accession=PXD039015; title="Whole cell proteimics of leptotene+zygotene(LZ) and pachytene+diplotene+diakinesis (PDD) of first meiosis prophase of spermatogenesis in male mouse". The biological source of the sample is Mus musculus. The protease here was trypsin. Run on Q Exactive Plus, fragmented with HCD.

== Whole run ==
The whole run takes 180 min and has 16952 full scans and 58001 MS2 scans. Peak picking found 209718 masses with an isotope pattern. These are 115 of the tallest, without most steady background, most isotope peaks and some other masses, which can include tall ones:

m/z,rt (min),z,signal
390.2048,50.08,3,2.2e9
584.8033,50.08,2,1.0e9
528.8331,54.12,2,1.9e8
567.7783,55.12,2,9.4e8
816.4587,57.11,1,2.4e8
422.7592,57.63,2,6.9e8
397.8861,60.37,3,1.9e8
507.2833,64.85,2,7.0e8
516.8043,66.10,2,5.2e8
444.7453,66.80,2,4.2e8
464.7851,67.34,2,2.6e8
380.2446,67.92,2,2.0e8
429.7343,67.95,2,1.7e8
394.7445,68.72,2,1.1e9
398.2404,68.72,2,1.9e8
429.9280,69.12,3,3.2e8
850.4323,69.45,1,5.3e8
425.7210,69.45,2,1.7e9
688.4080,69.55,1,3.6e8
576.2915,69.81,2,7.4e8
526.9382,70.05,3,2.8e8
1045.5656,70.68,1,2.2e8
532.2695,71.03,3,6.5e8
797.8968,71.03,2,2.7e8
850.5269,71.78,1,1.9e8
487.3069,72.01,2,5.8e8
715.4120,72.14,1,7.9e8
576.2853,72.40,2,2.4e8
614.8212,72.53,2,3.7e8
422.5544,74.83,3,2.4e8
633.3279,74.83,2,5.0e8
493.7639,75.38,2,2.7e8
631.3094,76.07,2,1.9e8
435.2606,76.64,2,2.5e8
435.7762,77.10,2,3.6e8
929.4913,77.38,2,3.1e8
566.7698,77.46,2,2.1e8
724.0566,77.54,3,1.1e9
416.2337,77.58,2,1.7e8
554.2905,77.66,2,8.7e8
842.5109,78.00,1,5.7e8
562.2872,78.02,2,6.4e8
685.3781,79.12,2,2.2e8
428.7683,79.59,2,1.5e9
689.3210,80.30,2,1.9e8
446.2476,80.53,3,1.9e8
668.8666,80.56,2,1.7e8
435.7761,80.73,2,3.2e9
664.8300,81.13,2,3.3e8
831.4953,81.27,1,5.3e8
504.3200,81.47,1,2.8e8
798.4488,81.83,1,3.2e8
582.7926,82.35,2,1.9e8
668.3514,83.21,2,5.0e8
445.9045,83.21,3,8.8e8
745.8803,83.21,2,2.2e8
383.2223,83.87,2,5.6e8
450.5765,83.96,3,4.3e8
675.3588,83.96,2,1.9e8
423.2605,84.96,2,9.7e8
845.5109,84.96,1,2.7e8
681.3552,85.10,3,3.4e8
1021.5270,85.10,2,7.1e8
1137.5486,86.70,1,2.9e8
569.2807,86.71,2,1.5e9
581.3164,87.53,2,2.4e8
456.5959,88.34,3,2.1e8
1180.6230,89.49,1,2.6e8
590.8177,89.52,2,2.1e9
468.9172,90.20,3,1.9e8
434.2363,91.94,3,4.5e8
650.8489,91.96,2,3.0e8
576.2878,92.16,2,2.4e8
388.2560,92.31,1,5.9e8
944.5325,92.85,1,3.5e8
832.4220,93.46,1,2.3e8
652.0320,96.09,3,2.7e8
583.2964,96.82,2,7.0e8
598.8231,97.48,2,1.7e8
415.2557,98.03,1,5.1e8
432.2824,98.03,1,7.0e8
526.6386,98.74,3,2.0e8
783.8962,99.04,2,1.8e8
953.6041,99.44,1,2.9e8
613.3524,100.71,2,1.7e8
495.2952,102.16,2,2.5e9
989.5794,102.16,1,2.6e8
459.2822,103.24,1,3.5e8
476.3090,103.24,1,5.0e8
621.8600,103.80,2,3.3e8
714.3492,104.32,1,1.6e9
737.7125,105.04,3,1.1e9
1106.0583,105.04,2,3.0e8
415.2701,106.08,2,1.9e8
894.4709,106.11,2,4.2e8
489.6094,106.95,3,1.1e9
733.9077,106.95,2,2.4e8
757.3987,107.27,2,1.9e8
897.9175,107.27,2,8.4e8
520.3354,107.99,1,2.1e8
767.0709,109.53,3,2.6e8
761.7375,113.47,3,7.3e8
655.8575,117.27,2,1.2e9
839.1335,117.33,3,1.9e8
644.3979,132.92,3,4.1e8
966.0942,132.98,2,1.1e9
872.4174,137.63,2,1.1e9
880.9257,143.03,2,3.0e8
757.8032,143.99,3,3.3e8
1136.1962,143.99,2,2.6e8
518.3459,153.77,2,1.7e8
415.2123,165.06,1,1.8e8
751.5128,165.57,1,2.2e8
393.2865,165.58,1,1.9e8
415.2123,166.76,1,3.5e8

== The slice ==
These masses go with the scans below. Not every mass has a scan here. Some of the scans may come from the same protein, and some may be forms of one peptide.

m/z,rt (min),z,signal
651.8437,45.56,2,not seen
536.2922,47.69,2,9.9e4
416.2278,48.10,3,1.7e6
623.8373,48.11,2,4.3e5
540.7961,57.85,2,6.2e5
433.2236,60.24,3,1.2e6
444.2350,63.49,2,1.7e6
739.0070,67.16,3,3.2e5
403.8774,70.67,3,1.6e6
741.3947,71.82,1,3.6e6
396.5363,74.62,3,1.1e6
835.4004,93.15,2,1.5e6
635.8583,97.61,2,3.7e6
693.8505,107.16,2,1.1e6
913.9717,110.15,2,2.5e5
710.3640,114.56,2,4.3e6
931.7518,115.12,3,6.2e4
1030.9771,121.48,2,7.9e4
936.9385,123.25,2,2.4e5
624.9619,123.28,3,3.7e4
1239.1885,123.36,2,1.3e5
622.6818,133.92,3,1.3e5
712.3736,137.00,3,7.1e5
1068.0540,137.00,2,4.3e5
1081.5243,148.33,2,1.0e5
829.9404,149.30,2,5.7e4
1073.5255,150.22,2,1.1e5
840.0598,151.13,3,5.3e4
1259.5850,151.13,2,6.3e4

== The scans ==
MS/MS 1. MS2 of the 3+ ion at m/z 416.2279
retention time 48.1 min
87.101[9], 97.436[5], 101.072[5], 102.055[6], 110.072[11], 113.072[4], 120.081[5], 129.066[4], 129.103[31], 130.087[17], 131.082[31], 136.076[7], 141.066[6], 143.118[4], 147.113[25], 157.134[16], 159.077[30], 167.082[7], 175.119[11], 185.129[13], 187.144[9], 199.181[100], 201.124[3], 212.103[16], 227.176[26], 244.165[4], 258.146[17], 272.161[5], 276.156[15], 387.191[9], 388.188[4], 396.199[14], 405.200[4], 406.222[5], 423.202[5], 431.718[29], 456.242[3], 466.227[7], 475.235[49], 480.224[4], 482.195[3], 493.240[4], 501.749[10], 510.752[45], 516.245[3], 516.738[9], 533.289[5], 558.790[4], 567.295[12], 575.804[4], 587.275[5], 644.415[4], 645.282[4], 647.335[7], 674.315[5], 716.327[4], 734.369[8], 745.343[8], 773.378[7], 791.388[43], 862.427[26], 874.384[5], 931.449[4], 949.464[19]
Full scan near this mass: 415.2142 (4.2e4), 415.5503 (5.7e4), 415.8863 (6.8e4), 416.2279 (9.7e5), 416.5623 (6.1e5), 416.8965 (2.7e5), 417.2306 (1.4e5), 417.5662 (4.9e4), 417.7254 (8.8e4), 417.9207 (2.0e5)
Peptide call: LLASAGSNKEEK (prob. 99%)
From: Ribosome quality control complex subunit NEMF (Nemf, Q8CCP0)
Peak labels:
* 199.181 = a2
* 475.235 = y9++
* 510.752 = y10++
* 791.388 = y7
* 131.082 = internal-AS-CO
* 129.103 = y1-H2O
* 159.077 = internal-AS
* 431.718 = y8++
* 862.427 = y8
* 227.176 = b2
* 147.113 = y1
* 949.464 = y9
* 258.146 = y2-H2O
* 130.087 = y1-NH3
* 157.134 = internal-LA-CO
* 276.156 = y2
* 396.199 = y7++
* 185.129 = internal-LA
* 567.295 = y11++
* 501.749 = y10-H2O++
* 387.191 = y3-H2O
* 734.369 = y6
* 773.378 = y7-H2O
* 647.335 = y5
* 466.227 = y9-H2O++
* 102.055 = E immonium
* 141.066 = internal-AS-H2O
* 272.161 = internal-LAS
* 533.289 = y4
* 101.072 = internal-AG-CO
* 423.202 = y8-NH3++
* 129.066 = internal-AG
* 405.200 = y3
* 931.449 = y9-H2O

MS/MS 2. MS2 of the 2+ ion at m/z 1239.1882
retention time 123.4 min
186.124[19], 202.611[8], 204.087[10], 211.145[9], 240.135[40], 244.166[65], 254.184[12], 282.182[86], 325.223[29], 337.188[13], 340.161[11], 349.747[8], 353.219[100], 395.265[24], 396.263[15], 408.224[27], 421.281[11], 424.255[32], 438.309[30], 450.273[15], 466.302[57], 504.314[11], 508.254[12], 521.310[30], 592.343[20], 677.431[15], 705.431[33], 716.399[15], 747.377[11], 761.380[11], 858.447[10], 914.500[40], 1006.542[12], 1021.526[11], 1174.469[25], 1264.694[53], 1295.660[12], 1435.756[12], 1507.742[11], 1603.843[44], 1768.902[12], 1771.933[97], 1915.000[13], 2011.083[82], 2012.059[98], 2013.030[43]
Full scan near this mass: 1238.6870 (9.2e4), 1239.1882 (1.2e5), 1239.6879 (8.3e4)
Peptide call: LAPALPAAPAPAGNPGPVPTPDFIPK picked at isotope +1 (prob. 90%)
From: Histone-lysine N-methyltransferase KMT5C (Kmt5c, Q6Q783)
Peak labels:
* 353.219 = b4
* 1771.933 = y18
* 282.182 = b3
* 2011.083 = y21
* 244.166 = y2
* 466.302 = b5
* 1264.694 = y12
* 1603.843 = y16
* 240.135 = internal-APA
* 914.500 = y8
* 705.431 = b8
* 521.310 = internal-PALPAA
* 438.309 = a5
* 325.223 = a4
* 408.224 = internal-PAAPA
* 716.399 = y6
* 677.431 = a8
* 450.273 = internal-PALPA
* 337.188 = internal-PAAP
* 508.254 = internal-PAPAGN
* 1435.756 = y14
* 254.184 = a3
* 504.314 = y4
* 340.161 = internal-PAGN
* 211.145 = internal-LP

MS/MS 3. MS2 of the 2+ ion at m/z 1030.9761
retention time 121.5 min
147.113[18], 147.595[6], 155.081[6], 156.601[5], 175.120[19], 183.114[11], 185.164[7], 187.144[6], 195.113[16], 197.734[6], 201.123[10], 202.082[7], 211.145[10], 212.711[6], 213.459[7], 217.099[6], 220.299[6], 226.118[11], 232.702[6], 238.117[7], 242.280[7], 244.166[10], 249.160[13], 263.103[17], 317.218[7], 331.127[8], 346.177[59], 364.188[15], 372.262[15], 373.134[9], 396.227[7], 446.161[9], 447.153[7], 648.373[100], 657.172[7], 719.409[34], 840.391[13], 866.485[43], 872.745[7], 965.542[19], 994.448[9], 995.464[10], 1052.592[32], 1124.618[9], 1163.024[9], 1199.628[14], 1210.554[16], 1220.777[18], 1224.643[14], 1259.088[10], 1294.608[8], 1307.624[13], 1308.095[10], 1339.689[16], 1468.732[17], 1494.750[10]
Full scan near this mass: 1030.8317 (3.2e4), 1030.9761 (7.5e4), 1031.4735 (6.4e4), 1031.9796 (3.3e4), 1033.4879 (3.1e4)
Peptide call: FDSNEEDTASVFAPSFGLK (prob. 99%)
From: DNA topoisomerase 2-beta (Top2b, Q64511)
Peak labels:
* 648.373 = y6
* 866.485 = y8
* 719.409 = y7
* 965.542 = y9
* 147.113 = y1
* 1468.732 = y14
* 263.103 = b2
* 1339.689 = y13
* 373.134 = internal-NEE
* 331.127 = internal-SNE
* 202.082 = internal-SN
* 317.218 = y3
* 447.153 = b4-NH3

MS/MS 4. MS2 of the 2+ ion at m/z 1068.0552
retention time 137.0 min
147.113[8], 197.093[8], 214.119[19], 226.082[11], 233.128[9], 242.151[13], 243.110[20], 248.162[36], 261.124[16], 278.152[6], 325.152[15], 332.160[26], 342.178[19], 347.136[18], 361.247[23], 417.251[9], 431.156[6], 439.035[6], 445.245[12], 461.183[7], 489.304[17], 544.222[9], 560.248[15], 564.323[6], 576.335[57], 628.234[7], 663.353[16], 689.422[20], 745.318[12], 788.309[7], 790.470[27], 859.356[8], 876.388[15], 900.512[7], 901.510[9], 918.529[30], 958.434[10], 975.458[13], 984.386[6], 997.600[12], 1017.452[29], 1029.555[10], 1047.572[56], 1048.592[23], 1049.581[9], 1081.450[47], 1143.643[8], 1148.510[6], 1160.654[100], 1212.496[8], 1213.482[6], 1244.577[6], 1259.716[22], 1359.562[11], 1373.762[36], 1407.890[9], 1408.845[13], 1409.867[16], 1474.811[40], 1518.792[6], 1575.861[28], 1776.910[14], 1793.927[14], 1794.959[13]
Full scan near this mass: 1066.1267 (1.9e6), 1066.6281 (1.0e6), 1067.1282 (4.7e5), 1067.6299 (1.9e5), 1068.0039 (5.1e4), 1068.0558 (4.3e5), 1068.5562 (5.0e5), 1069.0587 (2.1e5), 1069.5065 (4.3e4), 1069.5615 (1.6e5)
Peptide call: VNQW[Dioxidation]TTNVLEQTLSQLTK (prob. 90%)
From: Dynein light chain Tctex-type 1 (Dynlt1, P51807)
Peak labels:
* 1160.654 = y10
* 576.335 = y5
* 1047.572 = y9
* 1474.811 = y13
* 1373.762 = y12
* 248.162 = y2
* 918.529 = y8
* 1575.861 = y14
* 790.470 = y7
* 361.247 = y3
* 1259.716 = y11
* 243.110 = internal-NQ
* 689.422 = y6
* 342.178 = b3
* 214.119 = b2
* 347.136 = internal-QW[Dioxidation]
* 489.304 = y4
* 876.388 = b7
* 325.152 = b3-NH3
* 560.248 = b4
* 1776.910 = y15-NH3
* 1793.927 = y15
* 242.151 = internal-QL
* 975.458 = b8
* 745.318 = b6-NH3
* 1029.555 = y9-H2O
* 958.434 = b8-NH3
* 901.510 = y8-NH3
* 147.113 = y1
* 859.356 = b7-NH3
* 197.093 = b2-NH3
* 900.512 = y8-H2O

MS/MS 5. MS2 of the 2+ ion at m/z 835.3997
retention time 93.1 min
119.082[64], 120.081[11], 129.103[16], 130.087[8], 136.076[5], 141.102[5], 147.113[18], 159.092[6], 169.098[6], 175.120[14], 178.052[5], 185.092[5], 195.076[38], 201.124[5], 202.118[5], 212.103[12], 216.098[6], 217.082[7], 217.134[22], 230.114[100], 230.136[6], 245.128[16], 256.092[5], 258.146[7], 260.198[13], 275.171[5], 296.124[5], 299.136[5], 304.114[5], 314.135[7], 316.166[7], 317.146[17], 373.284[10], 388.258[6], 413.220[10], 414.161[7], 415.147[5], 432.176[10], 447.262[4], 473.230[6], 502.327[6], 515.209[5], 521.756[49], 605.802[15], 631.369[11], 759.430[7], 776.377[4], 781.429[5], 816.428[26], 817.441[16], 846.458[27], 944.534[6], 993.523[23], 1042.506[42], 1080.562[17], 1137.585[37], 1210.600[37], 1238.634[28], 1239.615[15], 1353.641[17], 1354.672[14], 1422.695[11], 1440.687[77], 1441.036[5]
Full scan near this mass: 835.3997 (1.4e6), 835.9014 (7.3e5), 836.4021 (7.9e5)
Peptide call: TQSDTGSFSQEELLK (prob. 99%)
From: Ribosomal RNA processing protein 1 homolog B (Rrp1b, Q91YK2)
Peak labels:
* 230.114 = b2
* 1440.687 = y13
* 1137.585 = y10
* 1238.634 = y11
* 846.458 = y7
* 993.523 = y8
* 147.113 = y1
* 1080.562 = y9
* 1353.641 = y12
* 317.146 = b3
* 129.103 = y1-H2O
* 260.198 = y2
* 212.103 = b2-H2O
* 1422.695 = y13-H2O
* 120.081 = F immonium
* 631.369 = y5
* 373.284 = y3
* 432.176 = b4
* 130.087 = y1-NH3
* 217.082 = internal-DT
* 759.430 = y6
* 414.161 = b4-H2O
* 216.098 = internal-QS
* 502.327 = y4
* 299.136 = b3-H2O
* 415.147 = b4-NH3
* 304.114 = internal-SDT
* 202.118 = a2
* 515.209 = b5-H2O
* 776.377 = y14-NH3++

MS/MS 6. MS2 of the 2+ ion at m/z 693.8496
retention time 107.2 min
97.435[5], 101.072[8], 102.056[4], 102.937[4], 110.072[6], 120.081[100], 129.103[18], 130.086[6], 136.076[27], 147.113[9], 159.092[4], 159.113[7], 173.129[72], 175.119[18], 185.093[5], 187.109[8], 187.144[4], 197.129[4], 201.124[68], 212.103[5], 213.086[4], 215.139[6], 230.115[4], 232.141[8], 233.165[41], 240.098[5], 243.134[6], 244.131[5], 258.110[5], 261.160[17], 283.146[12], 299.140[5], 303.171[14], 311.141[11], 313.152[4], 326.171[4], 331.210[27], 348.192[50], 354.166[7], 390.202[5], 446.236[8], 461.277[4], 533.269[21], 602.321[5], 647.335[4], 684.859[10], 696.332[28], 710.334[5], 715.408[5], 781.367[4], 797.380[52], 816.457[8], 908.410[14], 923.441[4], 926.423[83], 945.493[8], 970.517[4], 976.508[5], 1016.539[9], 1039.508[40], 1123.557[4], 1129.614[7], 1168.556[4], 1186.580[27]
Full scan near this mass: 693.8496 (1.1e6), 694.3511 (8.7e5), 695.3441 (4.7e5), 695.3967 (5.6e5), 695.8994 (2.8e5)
Peptide call: SLFIETYSDVGR (prob. 99%)
From: F-box only protein 3 (Fbxo3, Q9DC63)
Peak labels:
* 120.081 = F immonium
* 926.423 = y8
* 173.129 = a2
* 201.124 = b2
* 797.380 = y7
* 348.192 = b3
* 233.165 = internal-LF-CO
* 1039.508 = y9
* 696.332 = y6
* 331.210 = y3
* 136.076 = Y immonium
* 1186.580 = y10
* 533.269 = y5
* 175.119 = y1
* 261.160 = internal-LF
* 908.410 = y8-H2O
* 232.141 = y2
* 446.236 = y4
* 215.139 = internal-IE-CO
* 243.134 = internal-IE
* 390.202 = internal-FIE
* 1168.556 = y10-H2O
* 102.056 = E immonium
* 461.277 = b4

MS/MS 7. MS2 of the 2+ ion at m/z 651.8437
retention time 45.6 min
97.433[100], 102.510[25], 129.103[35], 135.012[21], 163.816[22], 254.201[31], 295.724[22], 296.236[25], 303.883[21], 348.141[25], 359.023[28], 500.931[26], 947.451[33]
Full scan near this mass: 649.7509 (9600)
Peptide call: KLNPSQNASTSR (prob. 60%); or something else (prob. 40%)
From: RNA polymerase II elongation factor ELL2 (Ell2, Q3UKU1), if the peptide is right
Peak labels:
* 947.451 = y9

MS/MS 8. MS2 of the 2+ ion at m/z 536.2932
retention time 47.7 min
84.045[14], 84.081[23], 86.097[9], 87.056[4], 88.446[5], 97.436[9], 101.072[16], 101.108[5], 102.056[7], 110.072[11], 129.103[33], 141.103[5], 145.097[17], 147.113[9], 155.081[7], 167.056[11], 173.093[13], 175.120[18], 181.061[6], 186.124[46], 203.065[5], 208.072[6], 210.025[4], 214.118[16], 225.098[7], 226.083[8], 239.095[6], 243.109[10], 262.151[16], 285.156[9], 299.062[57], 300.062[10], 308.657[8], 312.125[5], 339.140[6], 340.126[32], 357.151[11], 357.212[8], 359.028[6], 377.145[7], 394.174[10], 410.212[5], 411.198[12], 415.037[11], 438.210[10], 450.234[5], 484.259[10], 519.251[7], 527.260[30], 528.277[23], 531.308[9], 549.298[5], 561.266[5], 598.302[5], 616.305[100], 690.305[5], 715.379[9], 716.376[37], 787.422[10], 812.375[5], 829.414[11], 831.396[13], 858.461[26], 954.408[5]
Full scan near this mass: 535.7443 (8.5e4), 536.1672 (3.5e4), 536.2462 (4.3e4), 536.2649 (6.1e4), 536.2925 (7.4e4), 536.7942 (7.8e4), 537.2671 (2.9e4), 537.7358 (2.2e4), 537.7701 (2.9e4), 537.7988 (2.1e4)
Peptide call: NVAAGQPMKR (prob. 99%)
From: Ribosome quality control complex subunit NEMF (Nemf, Q8CCP0)
Peak labels:
* 186.124 = a2
* 858.461 = y8
* 84.081 = K-NH3 immonium
* 175.120 = y1
* 214.118 = b2
* 101.072 = Q immonium
* 84.045 = Q-NH3 immonium
* 787.422 = y7
* 285.156 = b3
* 531.308 = y4
* 101.108 = K immonium
* 87.056 = a1
Likely interfering peptide: QNNVPQESR (2+), giving b2 243.109, y2 262.151, b3 357.151, y4 519.251, y5 616.305, y7 829.414

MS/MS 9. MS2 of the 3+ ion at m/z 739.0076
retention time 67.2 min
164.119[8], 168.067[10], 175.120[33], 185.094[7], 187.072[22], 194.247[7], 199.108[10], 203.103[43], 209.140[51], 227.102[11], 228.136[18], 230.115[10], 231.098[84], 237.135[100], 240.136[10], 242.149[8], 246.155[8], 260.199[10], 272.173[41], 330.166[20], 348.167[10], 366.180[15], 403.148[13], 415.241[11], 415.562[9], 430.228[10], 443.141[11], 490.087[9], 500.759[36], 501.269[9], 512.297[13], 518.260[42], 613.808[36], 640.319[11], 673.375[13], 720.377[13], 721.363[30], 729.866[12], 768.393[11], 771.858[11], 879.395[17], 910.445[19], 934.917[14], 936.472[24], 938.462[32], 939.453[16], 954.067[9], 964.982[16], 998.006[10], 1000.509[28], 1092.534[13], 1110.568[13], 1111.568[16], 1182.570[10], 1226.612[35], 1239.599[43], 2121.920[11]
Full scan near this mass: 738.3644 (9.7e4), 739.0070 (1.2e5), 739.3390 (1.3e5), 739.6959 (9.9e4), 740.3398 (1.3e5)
Peptide call: TEVQTDDAEPEPTESKGEPR (prob. 90%)
From: Histone lysine acetyltransferase CREBBP (Crebbp, P45481)
Peak labels:
* 231.098 = b2
* 203.103 = a2
* 272.173 = y2
* 613.808 = y11++
* 500.759 = y9++
* 1226.612 = y11
* 175.120 = y1
* 1000.509 = y9
* 330.166 = b3
* 879.395 = b16++
* 934.917 = y17-NH3++
* 403.148 = internal-TDDA
* 673.375 = y6
Likely interfering peptide: HVESIGDPEHISR (2+), giving b2 237.135, b3 366.180, y4 512.297, y8 910.445, y11 1239.599

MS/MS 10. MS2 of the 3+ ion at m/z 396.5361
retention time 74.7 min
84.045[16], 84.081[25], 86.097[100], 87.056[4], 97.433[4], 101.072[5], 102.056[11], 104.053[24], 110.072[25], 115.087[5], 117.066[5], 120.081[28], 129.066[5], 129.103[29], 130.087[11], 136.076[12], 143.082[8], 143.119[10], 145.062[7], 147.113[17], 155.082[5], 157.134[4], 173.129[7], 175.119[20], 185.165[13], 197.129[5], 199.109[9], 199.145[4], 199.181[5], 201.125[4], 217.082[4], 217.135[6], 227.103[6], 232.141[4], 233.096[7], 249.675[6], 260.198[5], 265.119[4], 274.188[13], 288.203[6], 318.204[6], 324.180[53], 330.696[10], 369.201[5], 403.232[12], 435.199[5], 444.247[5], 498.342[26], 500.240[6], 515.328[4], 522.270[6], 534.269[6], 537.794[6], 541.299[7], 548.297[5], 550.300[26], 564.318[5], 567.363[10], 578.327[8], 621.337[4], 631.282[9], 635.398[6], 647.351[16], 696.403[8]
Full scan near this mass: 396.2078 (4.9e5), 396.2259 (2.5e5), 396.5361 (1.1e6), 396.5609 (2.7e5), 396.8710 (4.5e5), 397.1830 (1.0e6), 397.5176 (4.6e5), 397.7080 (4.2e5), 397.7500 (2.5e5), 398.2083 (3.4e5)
Peptide call: MEYEHPIIR (prob. 99%)
From: DNA excision repair protein ERCC-6-like (Ercc6l, Q8BHK9)
Peak labels:
* 86.097 = L/I immonium
* 498.342 = y4
* 110.072 = H immonium
* 104.053 = M immonium
* 175.119 = y1
* 84.045 = E-H2O immonium
* 136.076 = Y immonium
* 102.056 = E immonium
* 233.096 = a2
* 635.398 = y5
* 288.203 = y2
* 318.204 = y5++
* 249.675 = y4++

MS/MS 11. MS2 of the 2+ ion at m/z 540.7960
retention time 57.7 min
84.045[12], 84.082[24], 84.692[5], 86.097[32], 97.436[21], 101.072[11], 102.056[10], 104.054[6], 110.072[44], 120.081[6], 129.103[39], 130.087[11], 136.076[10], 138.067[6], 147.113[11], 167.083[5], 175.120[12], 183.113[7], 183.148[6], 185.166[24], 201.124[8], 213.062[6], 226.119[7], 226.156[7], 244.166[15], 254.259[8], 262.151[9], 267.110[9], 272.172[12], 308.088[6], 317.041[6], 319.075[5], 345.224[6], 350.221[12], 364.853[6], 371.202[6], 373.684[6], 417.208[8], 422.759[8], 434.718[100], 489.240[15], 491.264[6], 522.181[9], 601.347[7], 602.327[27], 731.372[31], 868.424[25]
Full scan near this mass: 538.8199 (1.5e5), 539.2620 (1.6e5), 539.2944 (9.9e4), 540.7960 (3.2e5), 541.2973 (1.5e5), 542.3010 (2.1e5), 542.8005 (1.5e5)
Peptide call: VIHELANER (prob. 99%)
From: DNA topoisomerase 2-beta (Top2b, Q64511)
Peak labels:
* 434.718 = y7++
* 110.072 = H immonium
* 86.097 = L/I immonium
* 731.372 = y6
* 602.327 = y5
* 868.424 = y7
* 185.166 = a2
* 489.240 = y4
* 175.120 = y1
* 350.221 = b3
* 84.045 = E-H2O immonium
* 102.056 = E immonium
* 267.110 = internal-HE
* 491.264 = y8++

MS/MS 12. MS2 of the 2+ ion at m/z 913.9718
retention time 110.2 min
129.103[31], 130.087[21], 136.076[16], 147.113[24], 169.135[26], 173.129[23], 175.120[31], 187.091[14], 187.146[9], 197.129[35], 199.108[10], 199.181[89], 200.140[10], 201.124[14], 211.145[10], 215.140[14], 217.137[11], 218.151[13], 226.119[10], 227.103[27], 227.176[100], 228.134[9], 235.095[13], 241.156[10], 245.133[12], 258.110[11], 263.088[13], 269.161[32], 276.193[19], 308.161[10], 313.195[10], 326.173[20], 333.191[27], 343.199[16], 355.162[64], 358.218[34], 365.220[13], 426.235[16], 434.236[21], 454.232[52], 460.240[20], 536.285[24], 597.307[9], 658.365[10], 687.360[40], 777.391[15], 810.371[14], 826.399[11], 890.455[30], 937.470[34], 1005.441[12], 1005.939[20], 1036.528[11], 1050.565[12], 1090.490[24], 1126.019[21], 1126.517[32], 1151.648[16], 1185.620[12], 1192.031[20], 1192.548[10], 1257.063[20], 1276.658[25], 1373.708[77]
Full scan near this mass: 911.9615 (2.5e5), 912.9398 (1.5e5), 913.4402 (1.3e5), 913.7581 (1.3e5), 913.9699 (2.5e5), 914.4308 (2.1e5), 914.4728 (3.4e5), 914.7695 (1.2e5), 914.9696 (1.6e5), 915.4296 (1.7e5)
Peptide call: VPEQPPELPQLDSQHL (prob. 90%)
From: Nucleobindin-1 (Nucb1, Q02819)
Peak labels:
* 1373.708 = y12
* 355.162 = internal-PEQ
* 454.232 = b4
* 687.360 = y12++
* 197.129 = b2
* 937.470 = y8
* 269.161 = y2
* 890.455 = b8
* 169.135 = a2
* 1276.658 = y11
* 326.173 = b3
* 460.240 = y8-H2O++
* 426.235 = a4
* 777.391 = b7
* 1050.565 = y9
* 308.161 = b3-H2O

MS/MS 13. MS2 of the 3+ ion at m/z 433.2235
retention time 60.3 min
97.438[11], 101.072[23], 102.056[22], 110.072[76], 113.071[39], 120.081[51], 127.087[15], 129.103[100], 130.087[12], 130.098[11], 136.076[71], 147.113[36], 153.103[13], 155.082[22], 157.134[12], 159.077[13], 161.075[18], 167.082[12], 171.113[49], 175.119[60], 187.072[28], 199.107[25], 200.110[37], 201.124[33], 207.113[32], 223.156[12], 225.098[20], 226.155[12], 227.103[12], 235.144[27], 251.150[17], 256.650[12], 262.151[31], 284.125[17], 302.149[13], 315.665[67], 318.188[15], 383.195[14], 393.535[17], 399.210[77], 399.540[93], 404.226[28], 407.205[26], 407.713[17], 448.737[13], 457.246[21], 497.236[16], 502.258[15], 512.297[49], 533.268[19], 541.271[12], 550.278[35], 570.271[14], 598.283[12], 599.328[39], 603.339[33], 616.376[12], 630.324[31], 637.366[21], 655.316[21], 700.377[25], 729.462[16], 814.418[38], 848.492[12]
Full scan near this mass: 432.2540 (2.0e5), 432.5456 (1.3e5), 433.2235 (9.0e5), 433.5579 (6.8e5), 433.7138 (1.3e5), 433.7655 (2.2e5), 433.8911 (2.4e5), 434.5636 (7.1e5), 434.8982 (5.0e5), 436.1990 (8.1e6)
Peptide call: TPGEVNTSLHSR (prob. 99%)
From: DNA excision repair protein ERCC-6-like (Ercc6l, Q8BHK9)
Peak labels:
* 399.540 = y11+++
* 399.210 = y3
* 110.072 = H immonium
* 175.119 = y1
* 171.113 = a2
* 512.297 = y4
* 599.328 = y5
* 814.418 = y7
* 200.110 = y3++
* 550.278 = y10++
* 262.151 = y2
* 700.377 = y6
* 199.107 = b2
* 102.056 = E immonium
* 457.246 = y8++
* 284.125 = internal-PGE
* 407.713 = y7++
* 497.236 = internal-PGEVN
* 383.195 = internal-PGEV
* 448.737 = y8-NH3++
* 541.271 = y10-H2O++
* 598.283 = b6
* 256.650 = y4++

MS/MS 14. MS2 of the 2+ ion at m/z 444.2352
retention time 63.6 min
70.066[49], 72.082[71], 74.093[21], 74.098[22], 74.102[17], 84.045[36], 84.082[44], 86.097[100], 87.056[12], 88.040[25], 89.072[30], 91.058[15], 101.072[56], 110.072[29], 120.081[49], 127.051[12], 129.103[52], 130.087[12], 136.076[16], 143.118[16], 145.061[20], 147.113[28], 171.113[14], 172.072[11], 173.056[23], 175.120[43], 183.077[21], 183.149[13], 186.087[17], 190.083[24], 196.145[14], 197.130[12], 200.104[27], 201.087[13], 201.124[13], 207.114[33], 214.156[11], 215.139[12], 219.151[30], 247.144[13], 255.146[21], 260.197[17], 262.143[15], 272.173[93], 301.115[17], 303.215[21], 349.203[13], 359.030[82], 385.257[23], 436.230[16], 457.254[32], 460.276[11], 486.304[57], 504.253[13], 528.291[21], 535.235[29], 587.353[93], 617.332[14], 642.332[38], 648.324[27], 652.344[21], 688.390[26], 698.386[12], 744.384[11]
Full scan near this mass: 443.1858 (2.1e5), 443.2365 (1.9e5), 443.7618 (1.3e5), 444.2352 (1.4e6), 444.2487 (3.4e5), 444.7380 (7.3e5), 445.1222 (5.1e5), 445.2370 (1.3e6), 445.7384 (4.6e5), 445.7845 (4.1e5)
Peptide call: DGQTTLPR (prob. 99%)
From: Ribosomal RNA processing protein 1 homolog B (Rrp1b, Q91YK2)
Peak labels:
* 86.097 = L/I immonium
* 587.353 = y5
* 272.173 = y2
* 486.304 = y4
* 101.072 = Q immonium
* 70.066 = P immonium
* 175.120 = y1
* 84.045 = Q-NH3 immonium
* 88.040 = a1
* 385.257 = y3
* 173.056 = b2
* 255.146 = y2-NH3
* 145.061 = a2
* 301.115 = b3
* 349.203 = y6-H2O++
* 698.386 = y6-NH3

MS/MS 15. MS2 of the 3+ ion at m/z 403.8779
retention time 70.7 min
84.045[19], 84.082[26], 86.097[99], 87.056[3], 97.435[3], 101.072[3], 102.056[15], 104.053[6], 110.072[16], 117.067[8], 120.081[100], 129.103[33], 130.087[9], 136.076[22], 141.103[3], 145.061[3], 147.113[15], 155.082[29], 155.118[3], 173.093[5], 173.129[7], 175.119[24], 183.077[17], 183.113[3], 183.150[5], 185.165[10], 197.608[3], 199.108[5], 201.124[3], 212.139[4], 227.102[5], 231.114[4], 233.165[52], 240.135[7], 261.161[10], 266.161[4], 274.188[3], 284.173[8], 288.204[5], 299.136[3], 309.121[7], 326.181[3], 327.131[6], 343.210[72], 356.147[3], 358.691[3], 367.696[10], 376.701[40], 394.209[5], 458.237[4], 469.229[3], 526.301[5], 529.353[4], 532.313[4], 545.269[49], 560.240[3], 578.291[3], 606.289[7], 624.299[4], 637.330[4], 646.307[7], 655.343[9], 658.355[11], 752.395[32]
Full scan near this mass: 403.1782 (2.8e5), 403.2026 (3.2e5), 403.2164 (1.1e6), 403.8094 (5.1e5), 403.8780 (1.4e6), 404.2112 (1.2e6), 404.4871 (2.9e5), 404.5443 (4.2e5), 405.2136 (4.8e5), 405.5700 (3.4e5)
Peptide call: EAGSIPEELHK (prob. 99%)
From: Alpha-ketoglutarate-dependent dioxygenase FTO (Fto, Q8BGW1)
Peak labels:
* 86.097 = L/I immonium
* 376.701 = y6++
* 129.103 = y1-H2O
* 752.395 = y6
* 84.082 = K-NH3 immonium
* 84.045 = E-H2O immonium
* 183.077 = b2-H2O
* 110.072 = H immonium
* 147.113 = y1
* 102.056 = a1
* 367.696 = y6-H2O++
* 130.087 = y1-NH3
* 655.343 = y5
* 284.173 = y2
* 606.289 = internal-PEELH
* 327.131 = b4-H2O
* 526.301 = y4
* 173.093 = a2
* 637.330 = y5-H2O
* 266.161 = y2-H2O
* 469.229 = internal-IPEE
* 356.147 = internal-PEE

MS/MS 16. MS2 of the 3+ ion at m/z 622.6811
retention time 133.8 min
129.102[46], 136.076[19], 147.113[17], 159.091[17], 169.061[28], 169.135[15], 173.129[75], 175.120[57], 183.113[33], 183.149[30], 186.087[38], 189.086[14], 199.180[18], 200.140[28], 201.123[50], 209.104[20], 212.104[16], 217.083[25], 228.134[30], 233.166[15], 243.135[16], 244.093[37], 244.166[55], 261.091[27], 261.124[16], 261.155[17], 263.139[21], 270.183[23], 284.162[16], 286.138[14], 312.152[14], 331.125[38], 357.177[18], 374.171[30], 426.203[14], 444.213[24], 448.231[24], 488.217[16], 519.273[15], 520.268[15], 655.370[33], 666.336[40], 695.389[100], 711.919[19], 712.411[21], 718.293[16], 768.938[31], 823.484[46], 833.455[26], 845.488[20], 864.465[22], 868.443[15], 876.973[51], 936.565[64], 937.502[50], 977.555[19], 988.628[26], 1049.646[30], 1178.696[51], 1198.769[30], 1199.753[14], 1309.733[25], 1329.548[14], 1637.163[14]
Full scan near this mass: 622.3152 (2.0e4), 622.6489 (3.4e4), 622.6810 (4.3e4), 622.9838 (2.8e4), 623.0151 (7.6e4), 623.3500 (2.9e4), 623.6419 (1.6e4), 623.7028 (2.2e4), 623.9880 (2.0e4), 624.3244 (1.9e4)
Peptide call: ISENLMEIIKPYFLR (prob. 99%)
From: DNA excision repair protein ERCC-6-like (Ercc6l, Q8BHK9)
Peak labels:
* 695.389 = y5
* 173.129 = a2
* 936.565 = y7
* 175.120 = y1
* 876.973 = y14++
* 1178.696 = y9
* 201.123 = b2
* 823.484 = y6
* 331.125 = internal-SEN
* 244.093 = internal-EN
* 183.113 = b2-H2O
* 655.370 = y10++
* 768.938 = y12++
* 1049.646 = y8
* 228.134 = internal-NL
* 200.140 = internal-NL-CO
* 261.091 = internal-ME
* 833.455 = y13++
* 1309.733 = y10
* 217.083 = internal-SE
* 444.213 = b4
* 136.076 = Y immonium
* 711.919 = y11++
* 357.177 = internal-ENL
* 488.217 = internal-ENLM
* 261.124 = internal-PY
* 243.135 = internal-EI
* 312.152 = b3-H2O
* 426.203 = b4-H2O
* 189.086 = internal-SE-CO

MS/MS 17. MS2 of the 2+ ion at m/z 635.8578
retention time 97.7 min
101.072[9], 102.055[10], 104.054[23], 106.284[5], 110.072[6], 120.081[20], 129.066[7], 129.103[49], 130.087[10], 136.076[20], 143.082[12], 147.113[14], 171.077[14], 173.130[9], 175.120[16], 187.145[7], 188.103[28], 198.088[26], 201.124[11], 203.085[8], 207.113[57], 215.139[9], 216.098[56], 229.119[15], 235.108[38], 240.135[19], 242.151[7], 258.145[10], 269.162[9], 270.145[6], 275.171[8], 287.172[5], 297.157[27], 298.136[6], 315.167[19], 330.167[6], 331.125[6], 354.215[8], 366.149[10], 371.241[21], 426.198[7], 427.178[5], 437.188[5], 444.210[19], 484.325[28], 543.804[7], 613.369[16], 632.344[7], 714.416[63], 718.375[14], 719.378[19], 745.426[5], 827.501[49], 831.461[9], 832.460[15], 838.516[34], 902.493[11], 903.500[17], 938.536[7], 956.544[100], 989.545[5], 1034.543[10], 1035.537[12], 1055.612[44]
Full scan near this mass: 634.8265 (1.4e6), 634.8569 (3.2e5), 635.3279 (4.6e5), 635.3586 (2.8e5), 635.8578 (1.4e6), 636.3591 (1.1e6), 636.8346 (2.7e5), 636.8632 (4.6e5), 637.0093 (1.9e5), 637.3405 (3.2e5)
Peptide call: NTVEITELPVR (prob. 99%)
From: DNA topoisomerase 2-beta (Top2b, Q64511)
Peak labels:
* 956.544 = y8
* 714.416 = y6
* 216.098 = b2
* 827.501 = y7
* 1055.612 = y9
* 188.103 = a2
* 484.325 = y4
* 297.157 = b3-H2O
* 198.088 = b2-H2O
* 371.241 = y3
* 315.167 = b3
* 444.210 = b4
* 613.369 = y5
* 175.120 = y1
* 229.119 = internal-VE
* 201.124 = internal-TV
* 102.055 = E immonium
* 215.139 = internal-IT
* 173.130 = internal-TV-CO
* 354.215 = y3-NH3
* 187.145 = internal-IT-CO
* 938.536 = y8-H2O
* 426.198 = b4-H2O
* 330.167 = internal-TVE
* 287.172 = a3

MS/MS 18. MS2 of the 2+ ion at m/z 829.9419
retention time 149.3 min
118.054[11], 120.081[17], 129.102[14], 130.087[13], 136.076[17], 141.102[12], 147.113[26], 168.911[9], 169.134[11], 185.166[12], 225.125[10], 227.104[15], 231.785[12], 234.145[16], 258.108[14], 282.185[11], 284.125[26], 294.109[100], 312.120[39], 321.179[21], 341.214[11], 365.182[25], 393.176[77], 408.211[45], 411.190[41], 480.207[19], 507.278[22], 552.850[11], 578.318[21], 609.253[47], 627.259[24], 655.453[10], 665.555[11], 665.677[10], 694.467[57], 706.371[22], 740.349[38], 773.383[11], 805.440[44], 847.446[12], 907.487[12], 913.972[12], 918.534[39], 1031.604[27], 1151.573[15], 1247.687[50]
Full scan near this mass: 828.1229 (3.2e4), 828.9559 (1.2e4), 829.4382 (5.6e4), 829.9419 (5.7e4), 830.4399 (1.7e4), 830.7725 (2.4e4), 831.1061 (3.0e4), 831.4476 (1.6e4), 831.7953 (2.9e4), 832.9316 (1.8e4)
Peptide call: GGRHVDYVVDQVVSK picked at isotope +1 (prob. 65%); or something else (prob. 35%)
From: DNA topoisomerase 2-beta (Top2b, Q64511), if the peptide is right
Peak labels:
* 408.211 = b4
* 147.113 = y1
* 507.278 = b5
* 136.076 = Y immonium
* 234.145 = y2
* 129.102 = y1-H2O
* 130.087 = y1-NH3

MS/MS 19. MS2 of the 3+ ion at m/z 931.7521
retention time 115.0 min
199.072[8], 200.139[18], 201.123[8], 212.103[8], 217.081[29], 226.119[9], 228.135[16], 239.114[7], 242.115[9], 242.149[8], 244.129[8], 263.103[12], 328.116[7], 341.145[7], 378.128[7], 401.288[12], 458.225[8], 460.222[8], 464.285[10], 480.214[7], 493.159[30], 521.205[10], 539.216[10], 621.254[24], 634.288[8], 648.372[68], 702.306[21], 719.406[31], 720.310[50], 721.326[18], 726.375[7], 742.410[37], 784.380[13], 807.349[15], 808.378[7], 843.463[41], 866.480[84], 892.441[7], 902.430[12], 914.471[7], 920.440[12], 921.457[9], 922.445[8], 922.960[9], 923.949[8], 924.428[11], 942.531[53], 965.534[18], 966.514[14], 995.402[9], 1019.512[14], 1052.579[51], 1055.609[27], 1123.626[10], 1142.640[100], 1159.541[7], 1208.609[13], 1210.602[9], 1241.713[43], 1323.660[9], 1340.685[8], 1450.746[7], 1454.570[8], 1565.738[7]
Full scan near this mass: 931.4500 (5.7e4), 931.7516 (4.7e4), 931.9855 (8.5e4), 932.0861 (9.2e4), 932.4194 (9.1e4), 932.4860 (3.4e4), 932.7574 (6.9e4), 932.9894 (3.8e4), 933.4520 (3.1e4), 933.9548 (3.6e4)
Compared with scan 3, this peptide measures about 732.30 Da heavier. The peaks in common include scan 3's y6, y7, y8 and y9. Shifted by that mass: scan 3's b2 to 995.402 (b9 here).
Peptide call: SEDDSAKFDSNEEDTASVFAPSFGLK (prob. 90%)
From: DNA topoisomerase 2-beta (Top2b, Q64511)
Peak labels:
* 866.480 = y8
* 648.372 = y6
* 1052.579 = y10
* 719.406 = y7
* 217.081 = b2
* 965.534 = y9
* 464.285 = y4
* 1123.626 = y11
* 995.402 = b9
* 1454.570 = b13
* 199.072 = b2-H2O
* 1450.746 = y14-H2O

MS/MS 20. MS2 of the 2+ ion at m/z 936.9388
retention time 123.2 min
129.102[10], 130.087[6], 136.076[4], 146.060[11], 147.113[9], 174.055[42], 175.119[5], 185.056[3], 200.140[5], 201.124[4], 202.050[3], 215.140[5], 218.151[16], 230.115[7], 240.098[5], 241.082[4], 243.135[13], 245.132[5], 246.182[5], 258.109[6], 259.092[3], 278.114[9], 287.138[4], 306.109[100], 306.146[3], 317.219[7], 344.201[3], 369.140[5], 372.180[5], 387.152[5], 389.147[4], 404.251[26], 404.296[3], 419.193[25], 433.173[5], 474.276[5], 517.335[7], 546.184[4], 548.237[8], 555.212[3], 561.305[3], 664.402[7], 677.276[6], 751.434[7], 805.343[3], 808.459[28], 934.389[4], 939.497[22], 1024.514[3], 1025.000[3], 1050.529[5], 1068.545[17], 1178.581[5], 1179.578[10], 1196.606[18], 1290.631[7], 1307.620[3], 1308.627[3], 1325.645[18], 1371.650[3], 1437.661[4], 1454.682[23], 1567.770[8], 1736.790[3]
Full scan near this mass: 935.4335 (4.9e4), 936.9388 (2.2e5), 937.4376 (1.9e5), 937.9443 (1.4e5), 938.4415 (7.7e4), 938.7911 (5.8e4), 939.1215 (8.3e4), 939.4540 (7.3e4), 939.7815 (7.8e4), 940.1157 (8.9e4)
Peptide call: SW[Dioxidation]IEEQEMGSFLSVAK (prob. 90%)
From: Cytosol aminopeptidase (Lap3, Q9CPY7)
Peak labels:
* 306.109 = b2
* 808.459 = y8
* 404.251 = y4
* 419.193 = b3
* 1454.682 = y13
* 939.497 = y9
* 1325.645 = y12
* 1196.606 = y11
* 1068.545 = y10
* 218.151 = y2
* 243.135 = internal-IE
* 1179.578 = y11-NH3
* 129.102 = y1-H2O
* 147.113 = y1
* 278.114 = a2
* 548.237 = b4
* 1567.770 = y14
* 317.219 = y3
* 751.434 = y7
* 230.115 = internal-EQ-CO
* 664.402 = y6
* 517.335 = y5
* 258.109 = internal-EQ
* 130.087 = y1-NH3
* 677.276 = b5
* 1178.581 = y11-H2O
* 369.140 = internal-EEQ-H2O
* 240.098 = internal-EQ-H2O
* 215.140 = internal-IE-CO
* 200.140 = y2-H2O
* 372.180 = internal-IEE
* 1050.529 = y10-H2O
* 387.152 = internal-EEQ
* 934.389 = b7
* 1437.661 = y13-NH3
* 389.147 = internal-QEM
* 201.124 = y2-NH3
* 241.082 = internal-EE-H2O
* 1308.627 = y12-NH3
* 1307.620 = y12-H2O
* 805.343 = b6
* 259.092 = internal-EE

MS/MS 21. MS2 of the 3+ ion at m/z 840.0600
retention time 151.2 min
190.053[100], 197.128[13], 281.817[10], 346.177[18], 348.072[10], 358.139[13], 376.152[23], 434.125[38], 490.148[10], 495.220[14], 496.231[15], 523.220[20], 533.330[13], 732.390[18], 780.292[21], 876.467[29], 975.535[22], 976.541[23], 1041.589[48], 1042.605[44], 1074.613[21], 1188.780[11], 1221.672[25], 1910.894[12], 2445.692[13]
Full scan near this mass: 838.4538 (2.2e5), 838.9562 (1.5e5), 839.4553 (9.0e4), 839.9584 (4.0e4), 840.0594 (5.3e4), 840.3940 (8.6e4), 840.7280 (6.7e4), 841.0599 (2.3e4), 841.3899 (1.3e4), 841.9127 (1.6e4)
Peptide call: [Acetyl]-M[Oxidation]EDFQASEETAFVVDEVSSIVK (prob. 90%)
From: Dynein light chain Tctex-type 1 (Dynlt1, P51807)
Peak labels:
* 190.053 = b1
* 434.125 = b3
* 876.467 = y8
* 1221.672 = y11
* 976.541 = y9 isotope
* 975.535 = y9
* 780.292 = b6
* 1074.613 = y10
* 533.330 = y5

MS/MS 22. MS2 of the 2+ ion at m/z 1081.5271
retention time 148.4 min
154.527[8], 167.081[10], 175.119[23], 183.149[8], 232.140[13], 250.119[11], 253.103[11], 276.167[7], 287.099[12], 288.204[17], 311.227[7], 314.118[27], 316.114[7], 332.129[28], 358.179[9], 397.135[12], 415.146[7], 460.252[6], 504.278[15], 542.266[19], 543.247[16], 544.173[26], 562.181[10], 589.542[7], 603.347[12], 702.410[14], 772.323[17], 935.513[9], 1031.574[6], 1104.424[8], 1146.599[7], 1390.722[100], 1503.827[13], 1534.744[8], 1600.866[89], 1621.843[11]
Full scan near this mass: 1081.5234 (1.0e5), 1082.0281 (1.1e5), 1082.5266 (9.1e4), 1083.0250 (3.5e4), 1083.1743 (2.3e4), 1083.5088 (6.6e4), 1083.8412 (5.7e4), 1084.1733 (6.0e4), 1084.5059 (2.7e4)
Peptide call: DDPSM[Oxidation]PLPFDLTDVVSELR (prob. 99%)
From: Alpha-ketoglutarate-dependent dioxygenase FTO (Fto, Q8BGW1)
Peak labels:
* 1390.722 = y12
* 1600.866 = y14
* 332.129 = internal-PSM[Oxidation]
* 314.118 = internal-PSM[Oxidation]-H2O
* 544.173 = b5-H2O
* 175.119 = y1
* 542.266 = internal-PSM[Oxidation]PL
* 288.204 = y2
* 772.323 = b7
* 504.278 = y4
* 702.410 = y6
* 397.135 = b4-H2O
* 603.347 = y5
* 562.181 = b5
* 358.179 = internal-M[Oxidation]PL
* 1146.599 = y10
* 415.146 = b4
* 1031.574 = y9

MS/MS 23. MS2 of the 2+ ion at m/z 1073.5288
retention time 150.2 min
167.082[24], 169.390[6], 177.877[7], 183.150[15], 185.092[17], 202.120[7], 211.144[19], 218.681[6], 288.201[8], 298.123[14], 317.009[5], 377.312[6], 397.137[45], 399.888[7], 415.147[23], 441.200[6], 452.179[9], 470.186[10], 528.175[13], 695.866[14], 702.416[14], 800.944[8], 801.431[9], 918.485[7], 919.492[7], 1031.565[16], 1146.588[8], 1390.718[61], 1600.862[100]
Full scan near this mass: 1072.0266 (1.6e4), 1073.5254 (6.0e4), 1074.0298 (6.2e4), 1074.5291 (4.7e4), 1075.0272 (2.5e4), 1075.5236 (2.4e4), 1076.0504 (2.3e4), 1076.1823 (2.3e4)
Relative to scan 22, the neutral mass is about 16.00 Da lighter. Shared peaks include scan 22's b4, y2, y6, y9, y10, y12 and y14.
Peptide call: DDPSMPLPFDLTDVVSELR (prob. 90%)
From: Alpha-ketoglutarate-dependent dioxygenase FTO (Fto, Q8BGW1)
Peak labels:
* 1600.862 = y14
* 1390.718 = y12
* 397.137 = b4-H2O
* 167.082 = internal-PS-H2O
* 415.147 = b4
* 211.144 = internal-PL
* 185.092 = internal-PS
* 1031.565 = y9
* 183.150 = internal-PL-CO
* 702.416 = y6
* 695.866 = y12++
* 528.175 = b5-H2O
* 800.944 = y14++
* 288.201 = y2
* 1146.588 = y10
* 919.492 = y8 isotope
* 918.485 = y8

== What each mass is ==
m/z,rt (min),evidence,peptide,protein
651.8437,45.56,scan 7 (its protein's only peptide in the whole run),KLNPSQNASTSR (uncertain),"Ell2, if the peptide is right (rests on one peptide)"
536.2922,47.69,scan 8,NVAAGQPMKR,Nemf
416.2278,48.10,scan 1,LLASAGSNKEEK,Nemf
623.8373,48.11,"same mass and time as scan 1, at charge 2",LLASAGSNKEEK,Nemf
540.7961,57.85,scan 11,VIHELANER,Top2b
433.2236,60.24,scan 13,TPGEVNTSLHSR,Ercc6l
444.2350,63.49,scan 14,DGQTTLPR,Rrp1b
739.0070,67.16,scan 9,TEVQTDDAEPEPTESKGEPR,Crebbp
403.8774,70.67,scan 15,EAGSIPEELHK,Fto
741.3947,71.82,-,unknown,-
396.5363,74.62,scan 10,MEYEHPIIR,Ercc6l
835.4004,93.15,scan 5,TQSDTGSFSQEELLK,Rrp1b
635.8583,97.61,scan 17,NTVEITELPVR,Top2b
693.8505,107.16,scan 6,SLFIETYSDVGR,Fbxo3
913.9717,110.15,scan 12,VPEQPPELPQLDSQHL,Nucb1
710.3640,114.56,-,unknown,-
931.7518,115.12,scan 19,SEDDSAKFDSNEEDTASVFAPSFGLK,Top2b
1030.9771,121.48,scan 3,FDSNEEDTASVFAPSFGLK,Top2b
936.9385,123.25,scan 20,SW[Dioxidation]IEEQEMGSFLSVAK,Lap3
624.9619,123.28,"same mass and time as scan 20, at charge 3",SW[Dioxidation]IEEQEMGSFLSVAK,Lap3
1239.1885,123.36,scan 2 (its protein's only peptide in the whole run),LAPALPAAPAPAGNPGPVPTPDFIPK picked at isotope +1,Kmt5c (rests on one peptide)
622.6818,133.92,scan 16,ISENLMEIIKPYFLR,Ercc6l
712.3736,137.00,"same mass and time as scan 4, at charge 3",VNQW[Dioxidation]TTNVLEQTLSQLTK,Dynlt1
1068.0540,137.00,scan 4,VNQW[Dioxidation]TTNVLEQTLSQLTK,Dynlt1
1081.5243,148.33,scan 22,DDPSM[Oxidation]PLPFDLTDVVSELR,Fto
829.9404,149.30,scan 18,GGRHVDYVVDQVVSK picked at isotope +1 (uncertain),"Top2b, if the peptide is right"
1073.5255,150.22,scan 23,DDPSMPLPFDLTDVVSELR,Fto
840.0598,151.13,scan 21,[Acetyl]-M[Oxidation]EDFQASEETAFVVDEVSSIVK,Dynlt1
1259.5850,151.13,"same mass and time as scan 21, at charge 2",[Acetyl]-M[Oxidation]EDFQASEETAFVVDEVSSIVK,Dynlt1

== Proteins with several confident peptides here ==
- Scans 1 and 8: 2 peptides of Ribosome quality control complex subunit NEMF (Nemf, Q8CCP0). These scans cover residues 850-859 and 886-897 of its 1064 residues.
- Scans 3, 11, 17 and 19: 4 peptides of DNA topoisomerase 2-beta (Top2b, Q64511). These scans cover residues 297-305, 928-938 and 1444-1469 of its 1612 residues. Scan 18 may belong here too.
- Scans 4 and 21: 2 peptides of Dynein light chain Tctex-type 1 (Dynlt1, P51807). These scans cover residues 1-22 and 39-56 of its 113 residues.
- Scans 5 and 14: 2 peptides of Ribosomal RNA processing protein 1 homolog B (Rrp1b, Q91YK2). These scans cover residues 39-53 and 534-541 of its 724 residues.
- Scans 10, 13 and 16: 3 peptides of DNA excision repair protein ERCC-6-like (Ercc6l, Q8BHK9). These scans cover residues 289-297, 314-328 and 1073-1084 of its 1240 residues.
- Scans 15, 22 and 23: 2 peptides of Alpha-ketoglutarate-dependent dioxygenase FTO (Fto, Q8BGW1). These scans cover residues 53-63 and 476-494 of its 502 residues.